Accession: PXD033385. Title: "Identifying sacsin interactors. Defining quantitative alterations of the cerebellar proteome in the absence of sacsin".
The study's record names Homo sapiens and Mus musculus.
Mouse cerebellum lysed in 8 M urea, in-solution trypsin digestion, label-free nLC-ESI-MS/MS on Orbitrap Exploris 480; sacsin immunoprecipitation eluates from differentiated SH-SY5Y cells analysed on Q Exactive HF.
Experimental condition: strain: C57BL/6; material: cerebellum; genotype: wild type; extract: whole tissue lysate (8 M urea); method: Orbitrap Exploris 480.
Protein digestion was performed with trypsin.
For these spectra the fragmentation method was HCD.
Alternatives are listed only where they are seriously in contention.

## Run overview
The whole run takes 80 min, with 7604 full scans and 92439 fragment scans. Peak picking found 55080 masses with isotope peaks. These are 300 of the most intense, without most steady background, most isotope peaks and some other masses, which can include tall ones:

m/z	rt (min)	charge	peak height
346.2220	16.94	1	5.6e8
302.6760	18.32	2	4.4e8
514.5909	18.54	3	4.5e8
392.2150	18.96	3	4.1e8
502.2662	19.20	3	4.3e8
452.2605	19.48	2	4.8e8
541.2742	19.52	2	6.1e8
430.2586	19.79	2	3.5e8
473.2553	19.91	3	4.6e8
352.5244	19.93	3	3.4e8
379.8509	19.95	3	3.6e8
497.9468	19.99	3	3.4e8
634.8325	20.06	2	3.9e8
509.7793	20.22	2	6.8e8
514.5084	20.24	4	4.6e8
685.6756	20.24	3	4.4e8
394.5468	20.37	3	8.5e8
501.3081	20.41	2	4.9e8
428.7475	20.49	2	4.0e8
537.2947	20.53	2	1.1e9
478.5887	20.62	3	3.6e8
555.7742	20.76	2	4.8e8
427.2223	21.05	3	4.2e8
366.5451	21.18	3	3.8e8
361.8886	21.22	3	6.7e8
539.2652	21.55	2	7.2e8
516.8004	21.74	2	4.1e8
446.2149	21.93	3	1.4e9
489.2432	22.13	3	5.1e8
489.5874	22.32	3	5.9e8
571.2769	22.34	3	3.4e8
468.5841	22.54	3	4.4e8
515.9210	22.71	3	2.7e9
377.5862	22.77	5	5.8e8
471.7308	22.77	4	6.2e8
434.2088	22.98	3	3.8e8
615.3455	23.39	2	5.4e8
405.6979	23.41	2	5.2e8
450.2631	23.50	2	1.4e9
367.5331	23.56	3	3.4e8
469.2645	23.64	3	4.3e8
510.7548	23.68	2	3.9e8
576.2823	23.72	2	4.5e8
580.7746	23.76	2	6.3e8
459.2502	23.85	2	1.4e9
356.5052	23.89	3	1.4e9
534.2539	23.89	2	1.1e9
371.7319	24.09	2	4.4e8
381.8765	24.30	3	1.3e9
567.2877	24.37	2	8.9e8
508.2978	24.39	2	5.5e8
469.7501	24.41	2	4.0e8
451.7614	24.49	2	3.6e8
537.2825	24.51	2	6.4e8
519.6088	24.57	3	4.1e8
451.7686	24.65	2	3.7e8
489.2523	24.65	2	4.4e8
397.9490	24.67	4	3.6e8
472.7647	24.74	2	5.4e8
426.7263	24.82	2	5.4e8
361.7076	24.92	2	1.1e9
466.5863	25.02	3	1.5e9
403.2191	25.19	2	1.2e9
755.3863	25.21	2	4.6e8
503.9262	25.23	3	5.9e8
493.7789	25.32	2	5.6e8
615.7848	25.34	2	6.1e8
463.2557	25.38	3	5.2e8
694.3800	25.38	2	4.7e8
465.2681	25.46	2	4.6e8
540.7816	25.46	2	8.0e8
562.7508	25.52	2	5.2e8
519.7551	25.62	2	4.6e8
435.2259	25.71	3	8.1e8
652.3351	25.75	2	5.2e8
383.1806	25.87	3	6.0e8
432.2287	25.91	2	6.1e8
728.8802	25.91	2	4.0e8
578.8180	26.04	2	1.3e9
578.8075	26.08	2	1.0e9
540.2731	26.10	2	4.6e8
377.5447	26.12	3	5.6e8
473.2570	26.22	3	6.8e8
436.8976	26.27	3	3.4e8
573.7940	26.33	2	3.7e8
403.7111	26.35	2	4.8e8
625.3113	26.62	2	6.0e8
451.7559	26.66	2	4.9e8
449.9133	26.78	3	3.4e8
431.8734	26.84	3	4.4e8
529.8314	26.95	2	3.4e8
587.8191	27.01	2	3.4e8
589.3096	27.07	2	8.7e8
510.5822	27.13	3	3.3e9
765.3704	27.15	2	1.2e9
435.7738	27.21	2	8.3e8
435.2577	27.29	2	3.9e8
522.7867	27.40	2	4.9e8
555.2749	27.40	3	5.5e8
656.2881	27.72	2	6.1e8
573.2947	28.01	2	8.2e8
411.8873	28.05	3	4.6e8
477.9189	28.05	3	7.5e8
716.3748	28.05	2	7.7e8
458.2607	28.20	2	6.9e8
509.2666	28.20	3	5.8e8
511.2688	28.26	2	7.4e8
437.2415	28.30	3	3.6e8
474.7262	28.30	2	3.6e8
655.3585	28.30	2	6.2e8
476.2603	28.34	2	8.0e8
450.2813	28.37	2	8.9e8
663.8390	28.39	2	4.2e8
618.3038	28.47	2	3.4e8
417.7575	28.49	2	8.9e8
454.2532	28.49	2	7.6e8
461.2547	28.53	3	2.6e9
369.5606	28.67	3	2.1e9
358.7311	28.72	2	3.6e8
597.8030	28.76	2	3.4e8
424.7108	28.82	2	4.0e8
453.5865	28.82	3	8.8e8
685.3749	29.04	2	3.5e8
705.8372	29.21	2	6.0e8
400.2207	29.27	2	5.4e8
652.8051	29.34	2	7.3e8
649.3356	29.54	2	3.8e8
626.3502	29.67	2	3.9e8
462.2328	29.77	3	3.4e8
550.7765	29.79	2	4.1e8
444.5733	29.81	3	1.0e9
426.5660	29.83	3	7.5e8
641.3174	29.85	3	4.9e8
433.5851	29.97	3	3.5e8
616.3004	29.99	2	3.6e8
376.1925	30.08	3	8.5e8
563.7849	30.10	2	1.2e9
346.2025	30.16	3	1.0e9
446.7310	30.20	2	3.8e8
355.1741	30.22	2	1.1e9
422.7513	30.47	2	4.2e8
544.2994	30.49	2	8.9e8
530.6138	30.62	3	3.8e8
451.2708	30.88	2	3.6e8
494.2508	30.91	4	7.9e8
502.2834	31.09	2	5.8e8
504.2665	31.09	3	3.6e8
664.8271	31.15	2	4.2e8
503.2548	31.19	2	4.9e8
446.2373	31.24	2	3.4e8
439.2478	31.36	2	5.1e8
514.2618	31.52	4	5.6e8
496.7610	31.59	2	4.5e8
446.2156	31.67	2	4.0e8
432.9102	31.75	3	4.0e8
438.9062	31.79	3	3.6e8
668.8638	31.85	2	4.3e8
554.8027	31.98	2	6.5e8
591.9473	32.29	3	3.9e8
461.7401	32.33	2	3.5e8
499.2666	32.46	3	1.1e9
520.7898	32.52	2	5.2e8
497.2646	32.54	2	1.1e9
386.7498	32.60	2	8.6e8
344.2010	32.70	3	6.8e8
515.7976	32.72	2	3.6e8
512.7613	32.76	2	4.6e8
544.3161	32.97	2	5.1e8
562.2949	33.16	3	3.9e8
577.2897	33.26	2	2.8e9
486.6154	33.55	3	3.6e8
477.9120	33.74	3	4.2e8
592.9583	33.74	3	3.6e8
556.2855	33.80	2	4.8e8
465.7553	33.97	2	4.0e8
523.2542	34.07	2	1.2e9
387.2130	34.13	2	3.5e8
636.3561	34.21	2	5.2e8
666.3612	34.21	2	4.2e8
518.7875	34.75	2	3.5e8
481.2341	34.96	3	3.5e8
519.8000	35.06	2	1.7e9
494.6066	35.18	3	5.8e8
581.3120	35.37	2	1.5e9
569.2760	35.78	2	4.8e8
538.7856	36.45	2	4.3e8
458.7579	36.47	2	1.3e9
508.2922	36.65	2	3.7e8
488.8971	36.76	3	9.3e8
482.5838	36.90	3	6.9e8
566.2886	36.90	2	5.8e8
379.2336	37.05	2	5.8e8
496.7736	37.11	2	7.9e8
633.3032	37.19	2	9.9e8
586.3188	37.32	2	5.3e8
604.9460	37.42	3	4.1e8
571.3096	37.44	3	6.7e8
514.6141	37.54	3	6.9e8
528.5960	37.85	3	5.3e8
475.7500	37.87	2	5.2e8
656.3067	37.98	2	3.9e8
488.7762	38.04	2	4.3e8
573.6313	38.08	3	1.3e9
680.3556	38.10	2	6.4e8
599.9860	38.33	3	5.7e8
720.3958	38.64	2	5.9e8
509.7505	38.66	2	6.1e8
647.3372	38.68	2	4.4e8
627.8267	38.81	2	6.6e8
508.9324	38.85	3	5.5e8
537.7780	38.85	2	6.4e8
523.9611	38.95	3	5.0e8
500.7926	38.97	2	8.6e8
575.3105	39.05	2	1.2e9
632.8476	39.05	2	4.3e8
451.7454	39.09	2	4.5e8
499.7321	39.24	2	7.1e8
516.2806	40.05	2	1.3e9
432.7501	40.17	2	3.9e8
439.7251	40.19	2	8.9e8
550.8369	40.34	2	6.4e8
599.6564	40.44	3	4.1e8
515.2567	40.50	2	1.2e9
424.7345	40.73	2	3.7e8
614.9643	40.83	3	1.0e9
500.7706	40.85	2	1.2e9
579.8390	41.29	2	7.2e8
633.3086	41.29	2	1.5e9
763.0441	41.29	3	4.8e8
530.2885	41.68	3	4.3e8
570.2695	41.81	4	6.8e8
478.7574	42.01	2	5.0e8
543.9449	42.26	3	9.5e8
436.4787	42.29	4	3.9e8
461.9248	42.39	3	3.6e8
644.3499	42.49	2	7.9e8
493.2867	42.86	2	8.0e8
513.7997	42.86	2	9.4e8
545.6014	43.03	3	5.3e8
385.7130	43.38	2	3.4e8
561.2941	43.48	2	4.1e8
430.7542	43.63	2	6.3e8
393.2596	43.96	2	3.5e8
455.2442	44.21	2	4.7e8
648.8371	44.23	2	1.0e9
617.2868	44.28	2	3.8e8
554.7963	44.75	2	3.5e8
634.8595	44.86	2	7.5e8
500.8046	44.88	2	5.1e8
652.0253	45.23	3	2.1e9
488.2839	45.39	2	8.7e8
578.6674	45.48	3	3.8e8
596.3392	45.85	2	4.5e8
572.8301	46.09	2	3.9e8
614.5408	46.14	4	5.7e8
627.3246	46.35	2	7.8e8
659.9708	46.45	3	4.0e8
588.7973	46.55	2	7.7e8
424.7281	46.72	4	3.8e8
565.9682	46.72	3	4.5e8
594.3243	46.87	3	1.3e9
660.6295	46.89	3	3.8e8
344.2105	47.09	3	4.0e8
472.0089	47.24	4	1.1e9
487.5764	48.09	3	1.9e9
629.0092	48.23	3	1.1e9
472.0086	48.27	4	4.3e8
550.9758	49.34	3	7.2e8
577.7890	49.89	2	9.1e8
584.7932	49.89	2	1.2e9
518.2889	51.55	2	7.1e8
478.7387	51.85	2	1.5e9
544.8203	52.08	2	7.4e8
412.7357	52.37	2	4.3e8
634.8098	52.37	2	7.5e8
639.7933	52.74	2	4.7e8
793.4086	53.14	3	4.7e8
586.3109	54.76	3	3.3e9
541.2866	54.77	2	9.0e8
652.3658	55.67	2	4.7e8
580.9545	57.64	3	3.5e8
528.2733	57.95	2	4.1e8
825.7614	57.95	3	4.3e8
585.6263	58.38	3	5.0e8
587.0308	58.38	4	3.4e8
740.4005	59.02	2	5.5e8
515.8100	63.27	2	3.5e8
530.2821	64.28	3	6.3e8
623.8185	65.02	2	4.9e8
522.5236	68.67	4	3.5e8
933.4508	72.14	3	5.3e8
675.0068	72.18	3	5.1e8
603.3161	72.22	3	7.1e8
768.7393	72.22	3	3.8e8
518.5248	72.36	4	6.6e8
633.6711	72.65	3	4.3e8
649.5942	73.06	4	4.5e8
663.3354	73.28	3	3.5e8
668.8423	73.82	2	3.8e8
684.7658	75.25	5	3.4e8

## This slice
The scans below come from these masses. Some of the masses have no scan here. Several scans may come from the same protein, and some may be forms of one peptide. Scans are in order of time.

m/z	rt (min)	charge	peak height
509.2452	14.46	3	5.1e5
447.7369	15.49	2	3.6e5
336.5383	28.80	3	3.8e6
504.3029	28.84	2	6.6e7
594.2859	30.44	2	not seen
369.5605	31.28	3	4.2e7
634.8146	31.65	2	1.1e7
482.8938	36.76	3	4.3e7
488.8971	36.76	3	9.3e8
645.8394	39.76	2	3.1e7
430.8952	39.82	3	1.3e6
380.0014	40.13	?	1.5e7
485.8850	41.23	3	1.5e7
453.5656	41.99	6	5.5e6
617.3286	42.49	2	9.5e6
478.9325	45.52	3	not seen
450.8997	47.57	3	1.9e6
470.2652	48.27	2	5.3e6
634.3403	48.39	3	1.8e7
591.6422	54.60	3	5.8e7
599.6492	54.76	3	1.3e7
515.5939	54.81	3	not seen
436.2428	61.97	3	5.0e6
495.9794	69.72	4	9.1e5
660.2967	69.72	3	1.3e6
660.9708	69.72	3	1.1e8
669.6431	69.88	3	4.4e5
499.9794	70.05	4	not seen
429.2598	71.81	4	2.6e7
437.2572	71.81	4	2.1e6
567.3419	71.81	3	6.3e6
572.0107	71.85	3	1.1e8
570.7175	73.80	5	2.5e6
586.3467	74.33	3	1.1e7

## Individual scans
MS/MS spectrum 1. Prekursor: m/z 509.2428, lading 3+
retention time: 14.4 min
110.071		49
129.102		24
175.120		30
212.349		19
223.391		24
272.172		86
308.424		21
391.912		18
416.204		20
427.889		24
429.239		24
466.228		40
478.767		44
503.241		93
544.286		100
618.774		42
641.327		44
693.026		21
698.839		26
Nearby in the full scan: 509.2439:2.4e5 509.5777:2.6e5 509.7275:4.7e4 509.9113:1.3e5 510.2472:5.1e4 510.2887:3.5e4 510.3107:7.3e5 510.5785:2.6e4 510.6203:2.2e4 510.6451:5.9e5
Leading candidate: EDGHMVTARQEPR
Probability correct: 0.99
Peaks accounted for: 175.12 y(1) +R | 272.17 y(2) +P | 478.77 y(8)++ | 544.29 y(9)++ +M | 641.33 y(11)++ +GH | 427.89 y(11)+++ | 698.84 y(12)++ +D | 466.23 y(12)+++ | 618.77 b(11)-H2O++ | 503.24 precursor-H2O+++ | 110.07 imm H

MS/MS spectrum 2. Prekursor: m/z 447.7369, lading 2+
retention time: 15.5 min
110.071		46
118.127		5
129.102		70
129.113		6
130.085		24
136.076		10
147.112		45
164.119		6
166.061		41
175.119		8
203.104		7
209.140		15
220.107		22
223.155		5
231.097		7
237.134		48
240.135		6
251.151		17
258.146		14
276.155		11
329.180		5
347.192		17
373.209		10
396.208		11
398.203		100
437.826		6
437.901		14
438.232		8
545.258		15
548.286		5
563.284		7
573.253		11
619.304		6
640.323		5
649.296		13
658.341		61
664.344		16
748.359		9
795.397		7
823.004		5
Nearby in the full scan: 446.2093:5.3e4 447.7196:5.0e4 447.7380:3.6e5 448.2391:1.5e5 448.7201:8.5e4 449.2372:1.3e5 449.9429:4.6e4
Leading candidate: VHLT[Dehydrated]DAEK
Probability correct: 0.60
Also possible: VHLTD[Dehydrated]AEK (0.25)
Localization is not certain.
Peaks accounted for (first sequence): 147.11 y(1) +K | 276.16 y(2) +E | 347.19 y(3) +A | 545.26 y(5) +T[Dehydrated]D | 658.34 y(6) +L | 795.40 y(7) +H | 398.20 y(7)++ | 237.13 b(2) +VH | 548.29 b(5) +LT[Dehydrated]D | 748.36 b(7) +AE | 129.10 y(1)-H2O | 130.09 y(1)-NH3 | 258.15 y(2)-H2O | 329.18 y(3)-H2O | 640.32 y(6)-H2O | 209.14 a(2) | 223.16 internal HL-CO | 251.15 internal HL | 110.07 imm H

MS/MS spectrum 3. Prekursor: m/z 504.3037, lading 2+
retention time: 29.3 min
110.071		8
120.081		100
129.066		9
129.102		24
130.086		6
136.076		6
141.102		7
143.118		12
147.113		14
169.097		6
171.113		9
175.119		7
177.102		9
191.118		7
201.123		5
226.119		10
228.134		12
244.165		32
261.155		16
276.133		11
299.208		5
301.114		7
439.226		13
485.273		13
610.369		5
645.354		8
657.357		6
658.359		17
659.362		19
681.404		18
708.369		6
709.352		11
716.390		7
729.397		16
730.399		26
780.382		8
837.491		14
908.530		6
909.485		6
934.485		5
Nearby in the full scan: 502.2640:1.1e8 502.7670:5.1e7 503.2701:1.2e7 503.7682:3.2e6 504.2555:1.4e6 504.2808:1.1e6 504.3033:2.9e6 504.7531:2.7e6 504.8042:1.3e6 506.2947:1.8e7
Leading candidate: VAGVAAALAHK
Probability correct: 0.99
Peaks accounted for: 147.11 y(1) +K | 610.37 y(6) | 681.40 y(7) +A | 837.49 y(9) +GV | 908.53 y(10) +A | 171.11 b(2) +VA | 228.13 b(3) +G | 129.10 y(1)-H2O | 130.09 y(1)-NH3 | 143.12 a(2) | 110.07 imm H

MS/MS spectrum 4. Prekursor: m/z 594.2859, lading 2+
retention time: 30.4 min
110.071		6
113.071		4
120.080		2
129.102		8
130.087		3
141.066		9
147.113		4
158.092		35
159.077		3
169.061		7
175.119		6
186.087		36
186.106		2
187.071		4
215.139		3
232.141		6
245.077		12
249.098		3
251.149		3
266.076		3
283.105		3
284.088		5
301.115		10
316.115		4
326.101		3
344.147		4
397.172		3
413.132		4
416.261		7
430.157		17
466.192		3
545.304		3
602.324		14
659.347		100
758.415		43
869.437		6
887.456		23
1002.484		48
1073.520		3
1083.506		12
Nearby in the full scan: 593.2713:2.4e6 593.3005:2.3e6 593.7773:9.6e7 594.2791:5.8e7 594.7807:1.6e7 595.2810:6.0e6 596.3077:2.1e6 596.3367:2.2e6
Leading candidate: NADEVGGEALGR
Probability correct: 0.99
Peaks accounted for: 175.12 y(1) +R | 232.14 y(2) +G | 416.26 y(4) +AL | 545.30 y(5) +E | 602.32 y(6) +G | 659.35 y(7) +G | 758.42 y(8) +V | 887.46 y(9) +E | 1002.48 y(10) +D | 1073.52 y(11) +A | 186.09 b(2) +NA | 301.12 b(3) +D | 430.16 b(4) +E | 169.06 b(2)-NH3 | 283.11 b(3)-H2O | 284.09 b(3)-NH3 | 413.13 b(4)-NH3 | 158.09 a(2) | 159.08 internal AD-CO | 187.07 internal AD | 245.08 internal DE | 316.12 internal ADE | 344.15 internal DEV

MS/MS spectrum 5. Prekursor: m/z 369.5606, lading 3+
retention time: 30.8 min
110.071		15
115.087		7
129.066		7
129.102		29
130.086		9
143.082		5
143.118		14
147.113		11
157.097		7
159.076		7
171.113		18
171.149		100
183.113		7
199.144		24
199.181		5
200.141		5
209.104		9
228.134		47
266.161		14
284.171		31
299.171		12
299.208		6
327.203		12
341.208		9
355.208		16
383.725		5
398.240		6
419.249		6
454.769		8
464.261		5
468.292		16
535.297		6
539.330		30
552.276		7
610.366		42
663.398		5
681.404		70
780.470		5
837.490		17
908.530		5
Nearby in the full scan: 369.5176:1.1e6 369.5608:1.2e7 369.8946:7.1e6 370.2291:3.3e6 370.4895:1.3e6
Compared with scan 3, this peptide measures about 99.07 Da heavier. The peaks in common include scan 3's y(1), y(6), y(7), y(9) and y(10). Shifted by that mass: that scan's b(3) to 327.20 (b(4) here).
Leading candidate: VVAGVAAALAHK
Probability correct: 0.99
Peaks accounted for: 147.11 y(1) +K | 284.17 y(2) +H | 355.21 y(3) +A | 468.29 y(4) +L | 539.33 y(5) +A | 610.37 y(6) +A | 681.40 y(7) +A | 341.21 y(7)++ | 780.47 y(8) +V | 837.49 y(9) +G | 419.25 y(9)++ | 908.53 y(10) +A | 454.77 y(10)++ | 199.14 b(2) +VV | 327.20 b(4) +AG | 129.10 y(1)-H2O | 130.09 y(1)-NH3 | 266.16 y(2)-H2O | 171.15 a(2) | 299.21 a(4) | 115.09 internal AA-CO | 129.07 internal AG | 143.08 internal AA | 143.12 internal VA-CO | 157.10 internal GV | 171.11 internal VA | 209.10 internal AH | 228.13 internal VAG | 299.17 internal AGVA | 110.07 imm H

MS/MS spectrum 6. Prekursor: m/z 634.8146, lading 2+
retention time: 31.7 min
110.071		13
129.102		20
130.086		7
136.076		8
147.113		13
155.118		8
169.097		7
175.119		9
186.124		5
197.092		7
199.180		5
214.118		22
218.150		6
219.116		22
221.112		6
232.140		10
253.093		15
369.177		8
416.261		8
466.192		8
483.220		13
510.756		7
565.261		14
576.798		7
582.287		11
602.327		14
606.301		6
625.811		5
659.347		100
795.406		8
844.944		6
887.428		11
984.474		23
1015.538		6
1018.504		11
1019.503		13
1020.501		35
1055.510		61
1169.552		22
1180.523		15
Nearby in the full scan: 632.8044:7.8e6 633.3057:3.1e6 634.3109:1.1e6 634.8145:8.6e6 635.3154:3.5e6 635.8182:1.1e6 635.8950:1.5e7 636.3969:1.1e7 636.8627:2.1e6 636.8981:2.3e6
Leading candidate: VNAD[Dehydrated]EVGGEALGR
Probability correct: 0.50
Also possible: VNADE[Dehydrated]VGGEALGR (0.40)
Localization is not certain.
Peaks accounted for (first sequence): 175.12 y(1) +R | 232.14 y(2) +G | 416.26 y(4) +AL | 602.33 y(6) +GE | 659.35 y(7) +G | 984.47 y(10) +D[Dehydrated]EV | 1055.51 y(11) +A | 1169.55 y(12) +N | 214.12 b(2) +VN | 197.09 b(2)-NH3 | 186.12 a(2) | 625.81 precursor-H2O++

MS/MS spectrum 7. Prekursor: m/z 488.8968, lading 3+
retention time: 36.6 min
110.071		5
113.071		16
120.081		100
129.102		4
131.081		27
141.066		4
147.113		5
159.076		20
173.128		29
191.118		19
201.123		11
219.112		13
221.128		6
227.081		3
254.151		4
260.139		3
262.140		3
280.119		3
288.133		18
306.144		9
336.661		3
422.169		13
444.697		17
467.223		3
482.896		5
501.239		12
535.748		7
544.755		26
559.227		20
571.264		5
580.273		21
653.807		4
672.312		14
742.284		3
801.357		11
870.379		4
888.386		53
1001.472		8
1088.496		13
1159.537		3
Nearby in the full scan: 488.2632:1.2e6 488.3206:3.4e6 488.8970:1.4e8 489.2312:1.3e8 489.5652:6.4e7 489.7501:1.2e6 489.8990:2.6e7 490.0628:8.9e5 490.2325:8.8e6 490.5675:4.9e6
Leading candidate: GTFASLSELHC[Carbamidomethyl]DK
Probability correct: 0.99
Peaks accounted for: 147.11 y(1) +K | 262.14 y(2) +D | 422.17 y(3) +C[Carbamidomethyl] | 559.23 y(4) +H | 280.12 y(4)++ | 672.31 y(5) +L | 336.66 y(5)++ | 801.36 y(6) +E | 888.39 y(7) +S | 444.70 y(7)++ | 1001.47 y(8) +L | 501.24 y(8)++ | 1088.50 y(9) +S | 544.76 y(9)++ | 1159.54 y(10) +A | 580.27 y(10)++ | 653.81 y(11)++ +F | 159.08 b(2) +GT | 306.14 b(3) +F | 129.10 y(1)-H2O | 870.38 y(7)-H2O | 535.75 y(9)-H2O++ | 571.26 y(10)-H2O++ | 141.07 b(2)-H2O | 288.13 b(3)-H2O | 131.08 a(2) | 482.90 precursor-H2O+++ | 173.13 internal SL-CO | 191.12 internal FA-CO | 201.12 internal SL | 219.11 internal FA | 467.22 internal SELH | 110.07 imm H | 120.08 imm F

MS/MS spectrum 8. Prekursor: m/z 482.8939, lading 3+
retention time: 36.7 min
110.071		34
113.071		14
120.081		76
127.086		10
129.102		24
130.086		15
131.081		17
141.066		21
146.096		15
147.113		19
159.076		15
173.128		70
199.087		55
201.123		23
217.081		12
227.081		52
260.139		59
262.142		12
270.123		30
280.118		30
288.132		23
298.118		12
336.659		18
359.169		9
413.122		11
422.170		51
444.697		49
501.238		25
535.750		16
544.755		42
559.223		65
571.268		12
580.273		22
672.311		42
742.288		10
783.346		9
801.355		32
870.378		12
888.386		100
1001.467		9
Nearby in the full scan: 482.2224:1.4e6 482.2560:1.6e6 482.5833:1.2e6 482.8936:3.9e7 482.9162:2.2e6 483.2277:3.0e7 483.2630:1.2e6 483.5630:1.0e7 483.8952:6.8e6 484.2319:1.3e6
Leading candidate: no reliable match

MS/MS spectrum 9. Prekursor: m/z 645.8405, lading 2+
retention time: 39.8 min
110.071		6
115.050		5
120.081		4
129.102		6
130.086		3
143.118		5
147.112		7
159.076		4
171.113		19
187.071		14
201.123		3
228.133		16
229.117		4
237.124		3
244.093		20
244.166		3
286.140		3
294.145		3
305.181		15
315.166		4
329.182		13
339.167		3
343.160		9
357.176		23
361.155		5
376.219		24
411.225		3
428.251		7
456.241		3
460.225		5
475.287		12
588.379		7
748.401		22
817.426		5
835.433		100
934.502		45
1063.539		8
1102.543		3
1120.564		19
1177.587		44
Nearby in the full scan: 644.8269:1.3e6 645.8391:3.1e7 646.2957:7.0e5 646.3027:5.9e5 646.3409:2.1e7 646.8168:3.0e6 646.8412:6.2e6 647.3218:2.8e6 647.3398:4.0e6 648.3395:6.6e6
Leading candidate: LGGEVSC[Carbamidomethyl]LVAGTK
Probability correct: 0.99
Peaks accounted for: 147.11 y(1) +K | 305.18 y(3) +GT | 376.22 y(4) +A | 475.29 y(5) +V | 748.40 y(7) +C[Carbamidomethyl]L | 835.43 y(8) +S | 934.50 y(9) +V | 1063.54 y(10) +E | 1120.56 y(11) +G | 1177.59 y(12) +G | 171.11 b(2) +LG | 228.13 b(3) +G | 357.18 b(4) +E | 456.24 b(5) +V | 129.10 y(1)-H2O | 130.09 y(1)-NH3 | 817.43 y(8)-H2O | 339.17 b(4)-H2O | 143.12 a(2) | 329.18 a(4) | 428.25 a(5) | 115.05 internal GG | 159.08 internal GT | 187.07 internal GE | 201.12 internal EV-CO | 229.12 internal EV | 244.09 internal GGE | 286.14 internal GEV | 343.16 internal GGEV | 361.16 internal SC[Carbamidomethyl]L | 460.23 internal VSC[Carbamidomethyl]L

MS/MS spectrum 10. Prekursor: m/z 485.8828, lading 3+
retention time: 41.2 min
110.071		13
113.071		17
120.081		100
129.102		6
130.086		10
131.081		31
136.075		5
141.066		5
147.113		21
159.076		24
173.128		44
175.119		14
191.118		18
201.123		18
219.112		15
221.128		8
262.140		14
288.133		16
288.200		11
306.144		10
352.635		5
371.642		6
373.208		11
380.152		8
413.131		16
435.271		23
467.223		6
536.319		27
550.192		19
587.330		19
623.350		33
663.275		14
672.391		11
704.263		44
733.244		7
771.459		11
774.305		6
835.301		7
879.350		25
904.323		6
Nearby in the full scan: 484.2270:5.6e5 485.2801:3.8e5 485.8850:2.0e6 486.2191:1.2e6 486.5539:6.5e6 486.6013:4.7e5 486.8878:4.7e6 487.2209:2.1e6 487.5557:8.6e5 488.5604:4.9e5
Against scan 7, the neutral mass is about 9.04 Da lighter. The peaks in common include that scan's b(2), b(3), y(1) and y(2). Shifted by that mass: scan 7's y(3) to 413.13, y(4) to 550.19, y(5) to 663.28, y(7) to 879.35.
Leading candidate: GTFASLSELHC[Trioxidation]DK
Probability correct: 0.90
Peaks accounted for: 147.11 y(1) +K | 262.14 y(2) +D | 413.13 y(3) +C[Trioxidation] | 550.19 y(4) +H | 663.28 y(5) +L | 879.35 y(7) +SE | 159.08 b(2) +GT | 306.14 b(3) +F | 129.10 y(1)-H2O | 130.09 y(1)-NH3 | 774.31 y(6)-H2O | 141.07 b(2)-H2O | 288.13 b(3)-H2O | 131.08 a(2) | 173.13 internal SL-CO | 191.12 internal FA-CO | 201.12 internal SL | 219.11 internal FA | 467.22 internal SELH | 110.07 imm H | 120.08 imm F

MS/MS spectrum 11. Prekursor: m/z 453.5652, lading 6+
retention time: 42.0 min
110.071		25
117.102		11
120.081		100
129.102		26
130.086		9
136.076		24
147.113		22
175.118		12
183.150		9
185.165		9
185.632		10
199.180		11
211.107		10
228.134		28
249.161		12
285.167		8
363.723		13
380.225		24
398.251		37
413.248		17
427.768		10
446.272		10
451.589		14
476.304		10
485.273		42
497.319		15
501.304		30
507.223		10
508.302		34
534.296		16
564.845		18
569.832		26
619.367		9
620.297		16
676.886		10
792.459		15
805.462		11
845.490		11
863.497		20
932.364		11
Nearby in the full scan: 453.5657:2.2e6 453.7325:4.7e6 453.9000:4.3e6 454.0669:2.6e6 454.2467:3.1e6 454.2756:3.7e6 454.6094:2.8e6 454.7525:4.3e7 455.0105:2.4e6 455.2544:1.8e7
Leading candidate: VNESSHYDLAFTDVHFKPGQIRR
Probability correct: 0.90
Peaks accounted for: 175.12 y(1) +R | 363.72 y(6)++ | 427.77 y(7)++ +K | 501.30 y(8)++ +F | 569.83 y(9)++ +H | 380.23 y(9)+++ | 619.37 y(10)++ +V | 413.25 y(10)+++ | 676.89 y(11)++ +D | 451.59 y(11)+++ | 485.27 y(12)+++ +T | 534.30 y(13)+++ +F | 932.36 b(8) | 110.07 imm H | 120.08 imm F | 136.08 imm Y
Another precursor seems to contribute: RQIVAGTNLFIK (3+), giving 147.11 y(1) | 285.17 b(2) | 398.25 b(3) | 497.32 b(4) | 792.46 y(7) | 863.50 y(8)

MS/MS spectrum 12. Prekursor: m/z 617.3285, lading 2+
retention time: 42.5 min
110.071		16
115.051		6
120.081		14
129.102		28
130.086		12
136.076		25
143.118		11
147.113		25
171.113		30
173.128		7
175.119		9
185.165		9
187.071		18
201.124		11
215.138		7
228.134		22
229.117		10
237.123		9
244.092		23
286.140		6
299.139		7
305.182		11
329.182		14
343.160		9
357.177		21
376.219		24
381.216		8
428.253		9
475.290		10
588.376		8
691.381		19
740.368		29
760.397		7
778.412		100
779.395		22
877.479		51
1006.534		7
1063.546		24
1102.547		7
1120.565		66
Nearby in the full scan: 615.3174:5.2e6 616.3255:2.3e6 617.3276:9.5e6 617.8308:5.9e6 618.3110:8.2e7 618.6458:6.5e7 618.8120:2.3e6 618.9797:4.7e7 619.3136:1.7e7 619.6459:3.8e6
Against scan 9, the neutral mass is about 57.02 Da lighter. Shared peaks include scan 9's b(2), b(3), b(4), y(1), y(3), y(4) and y(5). Moved by the same mass: scan 9's y(7) to 691.38, y(8) to 778.41, y(9) to 877.48, y(11) to 1063.55, y(12) to 1120.57.
Leading candidate: LGGEVSCLVAGTK
Probability correct: 0.99
Peaks accounted for: 147.11 y(1) +K | 305.18 y(3) +GT | 376.22 y(4) +A | 475.29 y(5) +V | 588.38 y(6) +L | 691.38 y(7) +C | 778.41 y(8) +S | 877.48 y(9) +V | 1063.55 y(11) +GE | 1120.57 y(12) +G | 171.11 b(2) +LG | 228.13 b(3) +G | 357.18 b(4) +E | 129.10 y(1)-H2O | 130.09 y(1)-NH3 | 760.40 y(8)-H2O | 1102.55 y(12)-H2O | 143.12 a(2) | 329.18 a(4) | 115.05 internal GG | 187.07 internal GE | 201.12 internal EV-CO | 229.12 internal EV | 244.09 internal GGE | 286.14 internal GEV | 343.16 internal GGEV

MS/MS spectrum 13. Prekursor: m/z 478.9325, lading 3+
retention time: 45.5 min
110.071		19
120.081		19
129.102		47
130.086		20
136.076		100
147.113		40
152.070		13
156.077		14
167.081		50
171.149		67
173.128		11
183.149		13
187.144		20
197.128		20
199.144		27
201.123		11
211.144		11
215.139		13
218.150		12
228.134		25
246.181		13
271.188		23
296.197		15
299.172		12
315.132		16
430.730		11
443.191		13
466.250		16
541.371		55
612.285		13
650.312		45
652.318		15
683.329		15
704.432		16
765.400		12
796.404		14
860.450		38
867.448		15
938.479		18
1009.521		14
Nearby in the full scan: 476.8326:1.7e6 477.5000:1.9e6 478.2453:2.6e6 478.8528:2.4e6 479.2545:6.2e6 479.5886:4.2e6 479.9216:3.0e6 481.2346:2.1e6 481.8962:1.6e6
Against scan 5, this peptide measures about 328.12 Da heavier. Recurring here: scan 5's b(2). Moved by the same mass: scan 5's y(2) to 612.29 (y(4) here), y(3) to 683.33 (y(5) here), y(4) to 796.40 (y(6) here), y(5) to 867.45 (y(7) here), y(6) to 938.48 (y(8) here).
Leading candidate: VVAGVAAALAHK[Formyl]YH
Probability correct: 0.90
Peaks accounted for: 156.08 y(1) +H | 612.29 y(4) +HK[Formyl]Y | 683.33 y(5) +A | 796.40 y(6) +L | 867.45 y(7) +A | 938.48 y(8) +A | 1009.52 y(9) +A | 199.14 b(2) +VV | 171.15 a(2) | 228.13 internal VAG | 299.17 internal AGVA | 110.07 imm H | 136.08 imm Y

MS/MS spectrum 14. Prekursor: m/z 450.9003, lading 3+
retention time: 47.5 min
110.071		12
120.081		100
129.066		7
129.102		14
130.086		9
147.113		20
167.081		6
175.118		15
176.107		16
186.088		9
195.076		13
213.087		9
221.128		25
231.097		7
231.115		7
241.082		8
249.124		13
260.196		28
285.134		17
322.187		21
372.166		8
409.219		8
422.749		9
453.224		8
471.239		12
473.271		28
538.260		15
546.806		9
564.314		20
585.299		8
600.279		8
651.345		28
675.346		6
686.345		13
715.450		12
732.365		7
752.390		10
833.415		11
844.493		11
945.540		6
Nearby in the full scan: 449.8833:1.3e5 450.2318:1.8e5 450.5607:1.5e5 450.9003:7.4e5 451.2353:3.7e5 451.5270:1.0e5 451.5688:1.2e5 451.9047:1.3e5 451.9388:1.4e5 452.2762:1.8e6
Leading candidate: EEFTEALRDLK
Probability correct: 0.99
Peaks accounted for: 147.11 y(1) +K | 260.20 y(2) +L | 715.45 y(6) | 844.49 y(7) +E | 422.75 y(7)++ | 945.54 y(8) +T | 473.27 y(8)++ | 546.81 y(9)++ +F | 129.10 y(1)-H2O | 130.09 y(1)-NH3 | 241.08 b(2)-H2O | 231.10 a(2) | 221.13 internal FT-CO | 231.12 internal FT-H2O | 249.12 internal FT | 120.08 imm F
Another precursor seems to contribute: HFSVEGQLEFR (3+), giving 175.12 y(1) | 285.13 b(2) | 322.19 y(2) | 372.17 b(3) | 471.24 b(4) | 564.31 y(4) | 600.28 b(5)

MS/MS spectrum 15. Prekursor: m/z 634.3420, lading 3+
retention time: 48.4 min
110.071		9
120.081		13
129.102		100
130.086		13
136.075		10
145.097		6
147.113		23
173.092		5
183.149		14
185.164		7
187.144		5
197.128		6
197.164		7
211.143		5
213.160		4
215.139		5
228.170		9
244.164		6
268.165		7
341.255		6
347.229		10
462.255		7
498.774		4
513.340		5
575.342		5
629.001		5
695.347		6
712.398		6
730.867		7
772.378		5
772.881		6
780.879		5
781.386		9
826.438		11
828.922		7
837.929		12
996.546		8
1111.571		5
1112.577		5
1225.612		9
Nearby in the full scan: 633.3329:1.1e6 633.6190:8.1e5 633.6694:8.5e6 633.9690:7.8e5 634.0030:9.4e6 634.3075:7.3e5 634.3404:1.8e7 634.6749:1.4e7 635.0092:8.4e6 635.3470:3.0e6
Leading candidate: none found

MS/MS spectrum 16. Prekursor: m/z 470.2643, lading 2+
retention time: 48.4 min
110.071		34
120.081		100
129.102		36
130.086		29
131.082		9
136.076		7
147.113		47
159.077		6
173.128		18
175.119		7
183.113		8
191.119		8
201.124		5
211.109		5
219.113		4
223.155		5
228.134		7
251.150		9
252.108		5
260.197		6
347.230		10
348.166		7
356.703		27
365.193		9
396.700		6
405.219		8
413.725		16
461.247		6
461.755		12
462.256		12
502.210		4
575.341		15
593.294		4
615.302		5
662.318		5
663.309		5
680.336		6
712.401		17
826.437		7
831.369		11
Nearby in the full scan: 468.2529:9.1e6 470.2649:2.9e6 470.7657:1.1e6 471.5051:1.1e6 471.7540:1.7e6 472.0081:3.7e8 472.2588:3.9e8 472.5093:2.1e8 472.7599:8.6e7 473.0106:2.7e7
Leading candidate: LNHLDSLK
Probability correct: 0.99
Peaks accounted for: 147.11 y(1) +K | 260.20 y(2) +L | 347.23 y(3) +S | 462.26 y(4) +D | 575.34 y(5) +L | 712.40 y(6) +H | 356.70 y(6)++ | 826.44 y(7) +N | 413.73 y(7)++ | 228.13 b(2) +LN | 365.19 b(3) +H | 680.34 b(6) +LDS | 129.10 y(1)-H2O | 130.09 y(1)-NH3 | 211.11 b(2)-NH3 | 348.17 b(3)-NH3 | 461.25 b(4)-NH3 | 663.31 b(6)-NH3 | 461.76 precursor-NH3++ | 173.13 internal SL-CO | 183.11 internal SL-H2O | 201.12 internal SL | 223.16 internal HL-CO | 251.15 internal HL | 252.11 internal NH | 110.07 imm H

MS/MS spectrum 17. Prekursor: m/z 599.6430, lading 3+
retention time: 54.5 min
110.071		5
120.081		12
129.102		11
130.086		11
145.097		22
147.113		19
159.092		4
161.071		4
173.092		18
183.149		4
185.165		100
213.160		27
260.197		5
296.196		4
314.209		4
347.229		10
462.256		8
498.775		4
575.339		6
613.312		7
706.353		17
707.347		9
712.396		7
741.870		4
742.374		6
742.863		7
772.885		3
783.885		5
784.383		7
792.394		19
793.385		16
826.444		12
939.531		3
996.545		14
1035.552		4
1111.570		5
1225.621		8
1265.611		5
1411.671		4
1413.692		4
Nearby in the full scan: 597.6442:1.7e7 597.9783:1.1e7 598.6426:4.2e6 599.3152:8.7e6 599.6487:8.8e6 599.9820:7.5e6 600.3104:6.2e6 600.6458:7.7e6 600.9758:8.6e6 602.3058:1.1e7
Leading candidate: VITAFND[Dehydrated]DLNHLDSLK
Probability correct: 0.45
Also possible: VITAFNDD[Dehydrated]LNHLDSLK (0.45)
Localization is not certain.
Peaks accounted for (first sequence): 147.11 y(1) +K | 260.20 y(2) +L | 347.23 y(3) +S | 462.26 y(4) +D | 575.34 y(5) +L | 712.40 y(6) +H | 826.44 y(7) +N | 939.53 y(8) +L | 1265.61 y(11) +ND[Dehydrated]D | 213.16 b(2) +VI | 314.21 b(3) +T | 129.10 y(1)-H2O | 130.09 y(1)-NH3 | 783.89 y(14)-H2O++ | 784.38 y(14)-NH3++ | 296.20 b(3)-H2O | 185.17 a(2) | 145.10 internal TA-CO | 173.09 internal TA | 110.07 imm H | 120.08 imm F

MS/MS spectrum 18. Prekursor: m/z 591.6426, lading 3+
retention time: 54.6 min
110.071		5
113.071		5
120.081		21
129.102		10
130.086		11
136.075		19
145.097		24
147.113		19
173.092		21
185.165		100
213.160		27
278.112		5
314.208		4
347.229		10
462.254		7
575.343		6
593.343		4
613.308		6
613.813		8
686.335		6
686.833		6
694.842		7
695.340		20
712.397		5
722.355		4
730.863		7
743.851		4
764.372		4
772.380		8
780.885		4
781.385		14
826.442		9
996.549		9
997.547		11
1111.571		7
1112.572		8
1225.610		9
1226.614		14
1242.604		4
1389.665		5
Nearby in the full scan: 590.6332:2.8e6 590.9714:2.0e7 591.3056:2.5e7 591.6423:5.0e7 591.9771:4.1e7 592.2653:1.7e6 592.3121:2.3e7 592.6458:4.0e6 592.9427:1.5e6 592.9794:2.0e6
Leading candidate: no peptide assigned

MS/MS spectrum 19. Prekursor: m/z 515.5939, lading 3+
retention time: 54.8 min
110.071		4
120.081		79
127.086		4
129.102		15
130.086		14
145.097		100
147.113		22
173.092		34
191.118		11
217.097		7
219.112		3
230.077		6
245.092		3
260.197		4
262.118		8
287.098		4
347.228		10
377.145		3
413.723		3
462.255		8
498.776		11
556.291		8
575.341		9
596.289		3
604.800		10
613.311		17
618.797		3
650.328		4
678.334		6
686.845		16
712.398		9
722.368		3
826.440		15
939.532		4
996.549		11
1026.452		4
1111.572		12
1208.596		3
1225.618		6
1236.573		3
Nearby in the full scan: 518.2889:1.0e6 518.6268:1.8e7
Relative to scan 16, the neutral mass is about 605.25 Da heavier. The peaks in common include that scan's y(1), y(2), y(3), y(4), y(5), y(6), y(7) and y(7)++.
Leading candidate: TAFNDGLNHLDSLK
Probability correct: 0.99
Peaks accounted for: 147.11 y(1) +K | 260.20 y(2) +L | 347.23 y(3) +S | 462.26 y(4) +D | 575.34 y(5) +L | 712.40 y(6) +H | 826.44 y(7) +N | 413.72 y(7)++ | 939.53 y(8) +L | 996.55 y(9) +G | 498.78 y(9)++ | 1111.57 y(10) +D | 556.29 y(10)++ | 1225.62 y(11) +N | 613.31 y(11)++ | 686.85 y(12)++ +F | 722.37 y(13)++ +A | 173.09 b(2) +TA | 129.10 y(1)-H2O | 130.09 y(1)-NH3 | 1208.60 y(11)-NH3 | 604.80 y(11)-NH3++ | 678.33 y(12)-NH3++ | 145.10 a(2) | 191.12 internal AF-CO | 219.11 internal AF | 230.08 internal ND | 262.12 internal FN | 287.10 internal NDG | 377.15 internal FND | 110.07 imm H | 120.08 imm F

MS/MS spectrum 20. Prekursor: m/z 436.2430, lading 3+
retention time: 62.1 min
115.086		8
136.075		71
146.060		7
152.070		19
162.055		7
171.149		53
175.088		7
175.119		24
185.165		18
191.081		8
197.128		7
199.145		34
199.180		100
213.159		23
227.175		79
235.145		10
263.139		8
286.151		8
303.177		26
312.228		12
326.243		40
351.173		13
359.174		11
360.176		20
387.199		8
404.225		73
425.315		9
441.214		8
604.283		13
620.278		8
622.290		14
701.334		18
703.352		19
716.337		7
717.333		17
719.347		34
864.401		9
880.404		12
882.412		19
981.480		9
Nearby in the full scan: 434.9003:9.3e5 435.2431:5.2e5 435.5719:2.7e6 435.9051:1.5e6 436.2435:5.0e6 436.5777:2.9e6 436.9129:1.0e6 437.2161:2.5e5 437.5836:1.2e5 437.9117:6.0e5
Leading candidate: LLVVYPW[Dioxidation]TQR
Probability correct: 0.90
Peaks accounted for: 175.12 y(1) +R | 303.18 y(2) +Q | 404.23 y(3) +T | 622.29 y(4) +W[Dioxidation] | 719.35 y(5) +P | 360.18 y(5)++ | 882.41 y(6) +Y | 981.48 y(7) +V | 227.18 b(2) +LL | 326.24 b(3) +V | 425.32 b(4) +V | 286.15 y(2)-NH3 | 387.20 y(3)-NH3 | 604.28 y(4)-H2O | 701.33 y(5)-H2O | 351.17 y(5)-H2O++ | 864.40 y(6)-H2O | 199.18 a(2) | 171.15 internal VV-CO | 185.17 internal LV-CO | 199.15 internal VV | 213.16 internal LV | 235.15 internal VY-CO | 263.14 internal VY | 312.23 internal LVV | 136.08 imm Y

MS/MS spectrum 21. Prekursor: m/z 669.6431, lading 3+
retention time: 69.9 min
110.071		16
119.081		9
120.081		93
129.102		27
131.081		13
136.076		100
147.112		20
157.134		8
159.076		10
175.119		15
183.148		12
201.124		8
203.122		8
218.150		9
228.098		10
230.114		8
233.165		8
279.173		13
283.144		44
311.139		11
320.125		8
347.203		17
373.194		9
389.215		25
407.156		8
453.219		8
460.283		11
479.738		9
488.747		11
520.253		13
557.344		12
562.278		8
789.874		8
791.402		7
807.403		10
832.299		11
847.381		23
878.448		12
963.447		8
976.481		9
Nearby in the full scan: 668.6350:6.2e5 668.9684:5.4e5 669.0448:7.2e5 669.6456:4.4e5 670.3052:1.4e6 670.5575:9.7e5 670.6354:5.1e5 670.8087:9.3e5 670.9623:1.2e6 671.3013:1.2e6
Leading candidate: YFDSFGDLPSASAIM[Oxidation]GNAK
Probability correct: 0.90
Peaks accounted for: 147.11 y(1) +K | 218.15 y(2) +A | 389.22 y(4) +GN | 807.40 y(8) | 878.45 y(9) +A | 311.14 b(2) +YF | 129.10 y(1)-H2O | 201.12 y(2)-NH3 | 283.14 a(2) | 131.08 internal SA-CO | 159.08 internal SA | 230.11 internal ASA | 320.13 internal FGD | 407.16 internal DSFG | 120.08 imm F | 136.08 imm Y

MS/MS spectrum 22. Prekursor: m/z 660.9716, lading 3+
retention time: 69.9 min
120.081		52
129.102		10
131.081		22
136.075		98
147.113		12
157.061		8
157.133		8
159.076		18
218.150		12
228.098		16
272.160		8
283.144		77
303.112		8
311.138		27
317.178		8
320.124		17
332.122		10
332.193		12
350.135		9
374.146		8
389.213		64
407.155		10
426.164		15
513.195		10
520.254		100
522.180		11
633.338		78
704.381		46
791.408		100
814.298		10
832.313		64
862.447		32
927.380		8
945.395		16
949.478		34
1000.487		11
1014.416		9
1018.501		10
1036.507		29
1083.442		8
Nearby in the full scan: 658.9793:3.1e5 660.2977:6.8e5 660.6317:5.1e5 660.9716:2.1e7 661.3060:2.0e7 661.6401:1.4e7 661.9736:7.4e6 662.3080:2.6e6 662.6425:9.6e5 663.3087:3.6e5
Leading candidate: YFDSFGDLSSASAIMGNAK
Probability correct: 0.99
Peaks accounted for: 147.11 y(1) +K | 218.15 y(2) +A | 332.19 y(3) +N | 389.21 y(4) +G | 520.25 y(5) +M | 633.34 y(6) +I | 317.18 y(6)++ | 704.38 y(7) +A | 791.41 y(8) +S | 862.45 y(9) +A | 949.48 y(10) +S | 1036.51 y(11) +S | 311.14 b(2) +YF | 426.16 b(3) +D | 513.20 b(4) +S | 832.31 b(7) +FGD | 945.40 b(8) +L | 129.10 y(1)-H2O | 1018.50 y(11)-H2O | 814.30 b(7)-H2O | 927.38 b(8)-H2O | 1014.42 b(9)-H2O | 283.14 a(2) | 131.08 internal SA-CO | 159.08 internal SA | 272.16 internal SAI | 303.11 internal MGN | 320.12 internal FGD | 332.12 internal FDS-H2O | 350.14 internal FDS | 374.15 internal MGNA | 407.16 internal DSFG | 120.08 imm F | 136.08 imm Y

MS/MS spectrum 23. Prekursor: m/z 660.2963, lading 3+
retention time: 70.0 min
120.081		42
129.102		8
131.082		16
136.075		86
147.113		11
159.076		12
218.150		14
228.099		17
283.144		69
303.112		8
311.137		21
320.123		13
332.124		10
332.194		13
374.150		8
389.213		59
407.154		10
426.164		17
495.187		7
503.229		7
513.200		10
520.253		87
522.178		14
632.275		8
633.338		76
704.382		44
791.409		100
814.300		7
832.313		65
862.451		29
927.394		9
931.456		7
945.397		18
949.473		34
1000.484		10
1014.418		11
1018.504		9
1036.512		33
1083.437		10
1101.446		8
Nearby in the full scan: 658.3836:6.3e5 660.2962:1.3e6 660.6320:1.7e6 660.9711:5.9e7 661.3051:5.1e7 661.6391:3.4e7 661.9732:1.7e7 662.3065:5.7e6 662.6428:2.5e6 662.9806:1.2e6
Leading candidate: YFDSFGDLSS[Dehydrated]ASAIM[Oxidation]GNAK
Probability correct: 0.35
Also possible: YFDSFGDLS[Dehydrated]SASAIM[Oxidation]GNAK (0.30); YFDSFGDLSSAS[Dehydrated]AIM[Oxidation]GNAK (0.20)
Localization is not certain.
Peaks accounted for (first sequence): 147.11 y(1) +K | 218.15 y(2) +A | 332.19 y(3) +N | 389.21 y(4) +G | 311.14 b(2) +YF | 426.16 b(3) +D | 513.20 b(4) +S | 832.31 b(7) +FGD | 945.40 b(8) +L | 1101.45 b(10) +SS[Dehydrated] | 129.10 y(1)-H2O | 495.19 b(4)-H2O | 814.30 b(7)-H2O | 927.39 b(8)-H2O | 1014.42 b(9)-H2O | 1083.44 b(10)-H2O | 283.14 a(2) | 131.08 internal AS-CO | 159.08 internal AS | 228.10 internal SS[Dehydrated]A | 320.12 internal FGD | 407.15 internal DSFG | 120.08 imm F | 136.08 imm Y

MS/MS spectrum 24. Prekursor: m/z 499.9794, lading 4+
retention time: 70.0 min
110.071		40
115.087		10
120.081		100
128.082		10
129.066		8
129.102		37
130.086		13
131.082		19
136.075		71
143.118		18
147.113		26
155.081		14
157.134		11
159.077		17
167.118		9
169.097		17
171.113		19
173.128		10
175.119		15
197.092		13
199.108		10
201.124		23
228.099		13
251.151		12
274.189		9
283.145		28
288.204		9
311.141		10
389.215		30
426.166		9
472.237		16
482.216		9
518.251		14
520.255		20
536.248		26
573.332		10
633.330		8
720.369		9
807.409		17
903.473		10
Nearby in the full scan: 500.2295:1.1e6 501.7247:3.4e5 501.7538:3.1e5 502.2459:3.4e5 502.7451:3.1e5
Compared with scan 22, the neutral mass is about 16.00 Da heavier. The peaks in common include scan 22's b(2), b(3), y(1) and y(4). Moved by the same mass: that scan's y(5) to 536.25, y(7) to 720.37, y(8) to 807.41.
Leading candidate: YFDSFGDLSSASAIM[Oxidation]GNAK
Probability correct: 0.90
Peaks accounted for: 147.11 y(1) +K | 389.22 y(4) +GNA | 536.25 y(5) +M[Oxidation] | 720.37 y(7) +AI | 807.41 y(8) +S | 311.14 b(2) +YF | 426.17 b(3) +D | 129.10 y(1)-H2O | 130.09 y(1)-NH3 | 201.12 y(2)-NH3 | 518.25 y(11)-NH3++ | 283.15 a(2) | 131.08 internal SA-CO | 159.08 internal SA | 120.08 imm F | 136.08 imm Y

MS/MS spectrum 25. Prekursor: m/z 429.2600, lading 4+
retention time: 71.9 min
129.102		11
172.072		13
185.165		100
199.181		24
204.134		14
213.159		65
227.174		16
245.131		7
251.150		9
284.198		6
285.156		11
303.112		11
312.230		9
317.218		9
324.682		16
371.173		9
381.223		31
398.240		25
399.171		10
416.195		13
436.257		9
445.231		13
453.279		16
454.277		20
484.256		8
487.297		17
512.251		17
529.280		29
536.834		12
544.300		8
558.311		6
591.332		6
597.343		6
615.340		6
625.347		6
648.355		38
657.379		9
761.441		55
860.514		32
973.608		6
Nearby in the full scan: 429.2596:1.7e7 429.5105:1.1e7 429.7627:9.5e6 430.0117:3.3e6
Leading candidate: LLGNMIVIVLGHHLGK
Probability correct: 0.99
Peaks accounted for: 204.13 y(2) +GK | 317.22 y(3) +L | 454.28 y(4) +H | 591.33 y(5) +H | 648.36 y(6) +G | 324.68 y(6)++ | 761.44 y(7) +L | 381.22 y(7)++ | 860.51 y(8) +V | 487.30 y(9)++ +I | 536.83 y(10)++ +V | 227.17 b(2) +LL | 284.20 b(3) +G | 398.24 b(4) +N | 529.28 b(5) +M | 129.10 y(1)-H2O | 512.25 b(5)-NH3 | 199.18 a(2) | 172.07 internal GN | 185.17 internal IV-CO | 213.16 internal IV | 245.13 internal MI | 251.15 internal HL | 285.16 internal LGN | 303.11 internal GNM | 312.23 internal VIV | 416.20 internal LGNM | 445.23 internal LGHH

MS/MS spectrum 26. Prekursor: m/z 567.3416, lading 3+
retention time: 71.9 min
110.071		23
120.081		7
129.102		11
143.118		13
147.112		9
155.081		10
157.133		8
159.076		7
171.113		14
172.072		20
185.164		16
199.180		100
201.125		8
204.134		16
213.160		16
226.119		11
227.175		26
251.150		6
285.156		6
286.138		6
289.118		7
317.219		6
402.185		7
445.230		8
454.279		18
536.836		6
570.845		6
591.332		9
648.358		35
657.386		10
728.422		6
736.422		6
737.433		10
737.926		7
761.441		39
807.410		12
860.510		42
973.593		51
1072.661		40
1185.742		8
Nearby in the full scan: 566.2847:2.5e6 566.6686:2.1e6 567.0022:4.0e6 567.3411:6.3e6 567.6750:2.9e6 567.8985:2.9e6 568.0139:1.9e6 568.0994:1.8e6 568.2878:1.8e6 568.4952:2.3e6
Leading candidate: not identified

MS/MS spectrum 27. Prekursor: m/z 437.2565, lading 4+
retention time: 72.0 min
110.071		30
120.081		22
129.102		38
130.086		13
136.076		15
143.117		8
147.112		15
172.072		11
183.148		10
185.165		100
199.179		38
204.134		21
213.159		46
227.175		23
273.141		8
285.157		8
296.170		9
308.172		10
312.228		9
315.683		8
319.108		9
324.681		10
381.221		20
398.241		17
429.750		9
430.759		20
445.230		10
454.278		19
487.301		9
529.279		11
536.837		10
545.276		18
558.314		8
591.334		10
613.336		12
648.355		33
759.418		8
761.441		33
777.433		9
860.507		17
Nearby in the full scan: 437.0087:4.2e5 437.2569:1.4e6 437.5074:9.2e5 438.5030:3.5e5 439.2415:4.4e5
Leading candidate: unassigned

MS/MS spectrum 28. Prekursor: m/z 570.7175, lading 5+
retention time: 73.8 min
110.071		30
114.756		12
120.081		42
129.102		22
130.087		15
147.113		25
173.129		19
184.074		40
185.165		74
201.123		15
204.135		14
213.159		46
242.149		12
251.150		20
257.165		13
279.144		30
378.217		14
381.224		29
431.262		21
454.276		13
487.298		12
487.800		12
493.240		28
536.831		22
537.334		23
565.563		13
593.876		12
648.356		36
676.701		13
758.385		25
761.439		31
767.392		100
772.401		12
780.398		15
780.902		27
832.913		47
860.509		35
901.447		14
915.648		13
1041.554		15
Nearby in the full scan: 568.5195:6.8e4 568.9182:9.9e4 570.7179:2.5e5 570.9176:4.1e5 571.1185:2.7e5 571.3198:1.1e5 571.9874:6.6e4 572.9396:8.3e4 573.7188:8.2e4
Compared with scan 25, the neutral mass is about 1135.54 Da heavier. The peaks in common include scan 25's y(2), y(4), y(6), y(7), y(7)++, y(8), y(9)++ and y(10)++.
Leading candidate: [Formyl]-LHVDPENFRLLGNMIVIVLGHHLGK
Probability correct: 0.90
Peaks accounted for: 147.11 y(1) +K | 204.14 y(2) +G | 454.28 y(4) +HL | 648.36 y(6) +GH | 761.44 y(7) +L | 381.22 y(7)++ | 860.51 y(8) +V | 487.30 y(9)++ +I | 536.83 y(10)++ +V | 279.14 b(2) +[Formyl]-LH | 378.22 b(3) +V | 493.24 b(4) +D | 767.39 b(13)++ | 832.91 b(14)++ +M | 129.10 y(1)-H2O | 130.09 y(1)-NH3 | 758.39 b(13)-H2O++ | 251.15 a(2) | 185.17 internal IV-CO | 213.16 internal IV | 110.07 imm H | 120.08 imm F | 487.80 y(9)++ iso1 | 537.33 y(10)++ iso1

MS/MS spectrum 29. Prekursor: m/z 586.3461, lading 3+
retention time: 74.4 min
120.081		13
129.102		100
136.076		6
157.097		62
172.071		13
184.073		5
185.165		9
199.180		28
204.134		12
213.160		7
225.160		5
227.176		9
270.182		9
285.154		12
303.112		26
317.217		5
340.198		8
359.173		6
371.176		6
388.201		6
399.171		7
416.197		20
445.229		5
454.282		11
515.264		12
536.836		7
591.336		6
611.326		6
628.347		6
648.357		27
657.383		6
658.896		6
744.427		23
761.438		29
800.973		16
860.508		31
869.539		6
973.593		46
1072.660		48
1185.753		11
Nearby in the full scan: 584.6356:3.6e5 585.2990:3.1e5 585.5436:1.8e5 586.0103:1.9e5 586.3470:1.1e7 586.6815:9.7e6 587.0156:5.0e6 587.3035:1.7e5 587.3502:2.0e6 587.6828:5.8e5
Against scan 25, the neutral mass is about 43.01 Da heavier. The peaks in common include that scan's y(2), y(3), y(4), y(5), y(6), y(7), y(8) and y(10)++. Shifted by that mass: that scan's b(2) to 270.18.
Leading candidate: [Carbamyl]-LLGNMIVIVLGHHLGK
Probability correct: 0.85
Peaks accounted for: 204.13 y(2) +GK | 317.22 y(3) +L | 454.28 y(4) +H | 591.34 y(5) +H | 648.36 y(6) +G | 761.44 y(7) +L | 860.51 y(8) +V | 973.59 y(9) +I | 1072.66 y(10) +V | 536.84 y(10)++ | 1185.75 y(11) +I | 658.90 y(12)++ +M | 744.43 y(14)++ +GN | 800.97 y(15)++ +L | 157.10 b(1) +[Carbamyl]-L | 270.18 b(2) +L | 129.10 a(1) | 172.07 internal GN | 185.17 internal IV-CO | 213.16 internal IV | 285.15 internal LGN | 303.11 internal GNM | 359.17 internal NMI | 416.20 internal LGNM | 445.23 internal LGHH

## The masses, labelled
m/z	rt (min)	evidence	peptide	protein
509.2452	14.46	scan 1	EDGHMVTARQEPR	Mtarc2
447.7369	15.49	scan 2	VHLT[Dehydrated]DAEK (site uncertain)	Hbb-b1 (or a close relative)
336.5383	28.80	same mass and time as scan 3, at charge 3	VAGVAAALAHK	a variant or close relative of Hbb-b1
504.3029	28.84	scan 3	VAGVAAALAHK	a variant or close relative of Hbb-b1
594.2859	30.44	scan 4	NADEVGGEALGR	a variant or close relative of Hbb-b1
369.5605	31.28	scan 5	VVAGVAAALAHK	a variant or close relative of Hbb-b1
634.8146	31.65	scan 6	VNAD[Dehydrated]EVGGEALGR (site uncertain)	a variant or close relative of Hbb-b1
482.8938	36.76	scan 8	no label	-
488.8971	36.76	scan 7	GTFASLSELHC[Carbamidomethyl]DK	Hbb-b1 (or a close relative)
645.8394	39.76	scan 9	LGGEVSC[Carbamidomethyl]LVAGTK	Etfa
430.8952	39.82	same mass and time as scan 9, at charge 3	LGGEVSC[Carbamidomethyl]LVAGTK	Etfa
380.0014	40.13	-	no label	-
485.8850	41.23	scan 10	GTFASLSELHC[Trioxidation]DK	Hbb-b1 (or a close relative)
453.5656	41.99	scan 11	VNESSHYDLAFTDVHFKPGQIRR	Tpp2
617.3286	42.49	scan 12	LGGEVSCLVAGTK	Etfa
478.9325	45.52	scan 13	VVAGVAAALAHK[Formyl]YH	a variant or close relative of Hbb-b1
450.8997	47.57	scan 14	EEFTEALRDLK	Tpp2
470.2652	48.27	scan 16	LNHLDSLK	Hbb-b1 (or a close relative)
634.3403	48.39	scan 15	no label	-
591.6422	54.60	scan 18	no label	-
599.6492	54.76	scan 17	VITAFND[Dehydrated]DLNHLDSLK (site uncertain)	a variant or close relative of Hbb-b1
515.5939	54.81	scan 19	TAFNDGLNHLDSLK	Hbb-b1 (or a close relative)
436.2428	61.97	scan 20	LLVVYPW[Dioxidation]TQR	Hbb-b1 (or a close relative)
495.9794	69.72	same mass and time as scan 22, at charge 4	YFDSFGDLSSASAIMGNAK	Hbb-b1 (or a close relative)
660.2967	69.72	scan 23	YFDSFGDLSS[Dehydrated]ASAIM[Oxidation]GNAK (site uncertain)	Hbb-b1 (or a close relative)
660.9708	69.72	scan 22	YFDSFGDLSSASAIMGNAK	Hbb-b1 (or a close relative)
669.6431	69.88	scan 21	YFDSFGDLPSASAIM[Oxidation]GNAK	a variant or close relative of Hbb-b1
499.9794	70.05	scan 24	YFDSFGDLSSASAIM[Oxidation]GNAK	Hbb-b1 (or a close relative)
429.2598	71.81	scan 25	LLGNMIVIVLGHHLGK	Hbb-b1 (or a close relative)
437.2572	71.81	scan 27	no label	-
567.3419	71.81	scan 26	no label	-
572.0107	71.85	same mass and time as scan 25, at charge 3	LLGNMIVIVLGHHLGK	Hbb-b1 (or a close relative)
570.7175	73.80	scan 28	[Formyl]-LHVDPENFRLLGNMIVIVLGHHLGK	Hbb-b1 (or a close relative)
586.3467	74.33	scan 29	[Carbamyl]-LLGNMIVIVLGHHLGK	Hbb-b1 (or a close relative)

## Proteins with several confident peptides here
- Scans 2, 3, 4, 5, 6, 7, 10, 13, 16, 17, 19, 20, 21, 22, 23, 24, 25, 28 and 29: 15 peptides of Hemoglobin subunit beta-1 (Hbb-b1, P02088) or of its close relatives.
- Scans 11 and 14: 2 peptides of Tripeptidyl-peptidase 2 (Tpp2, Q64514). These scans cover residues 639-661 and 1032-1042 of its 1262 residues.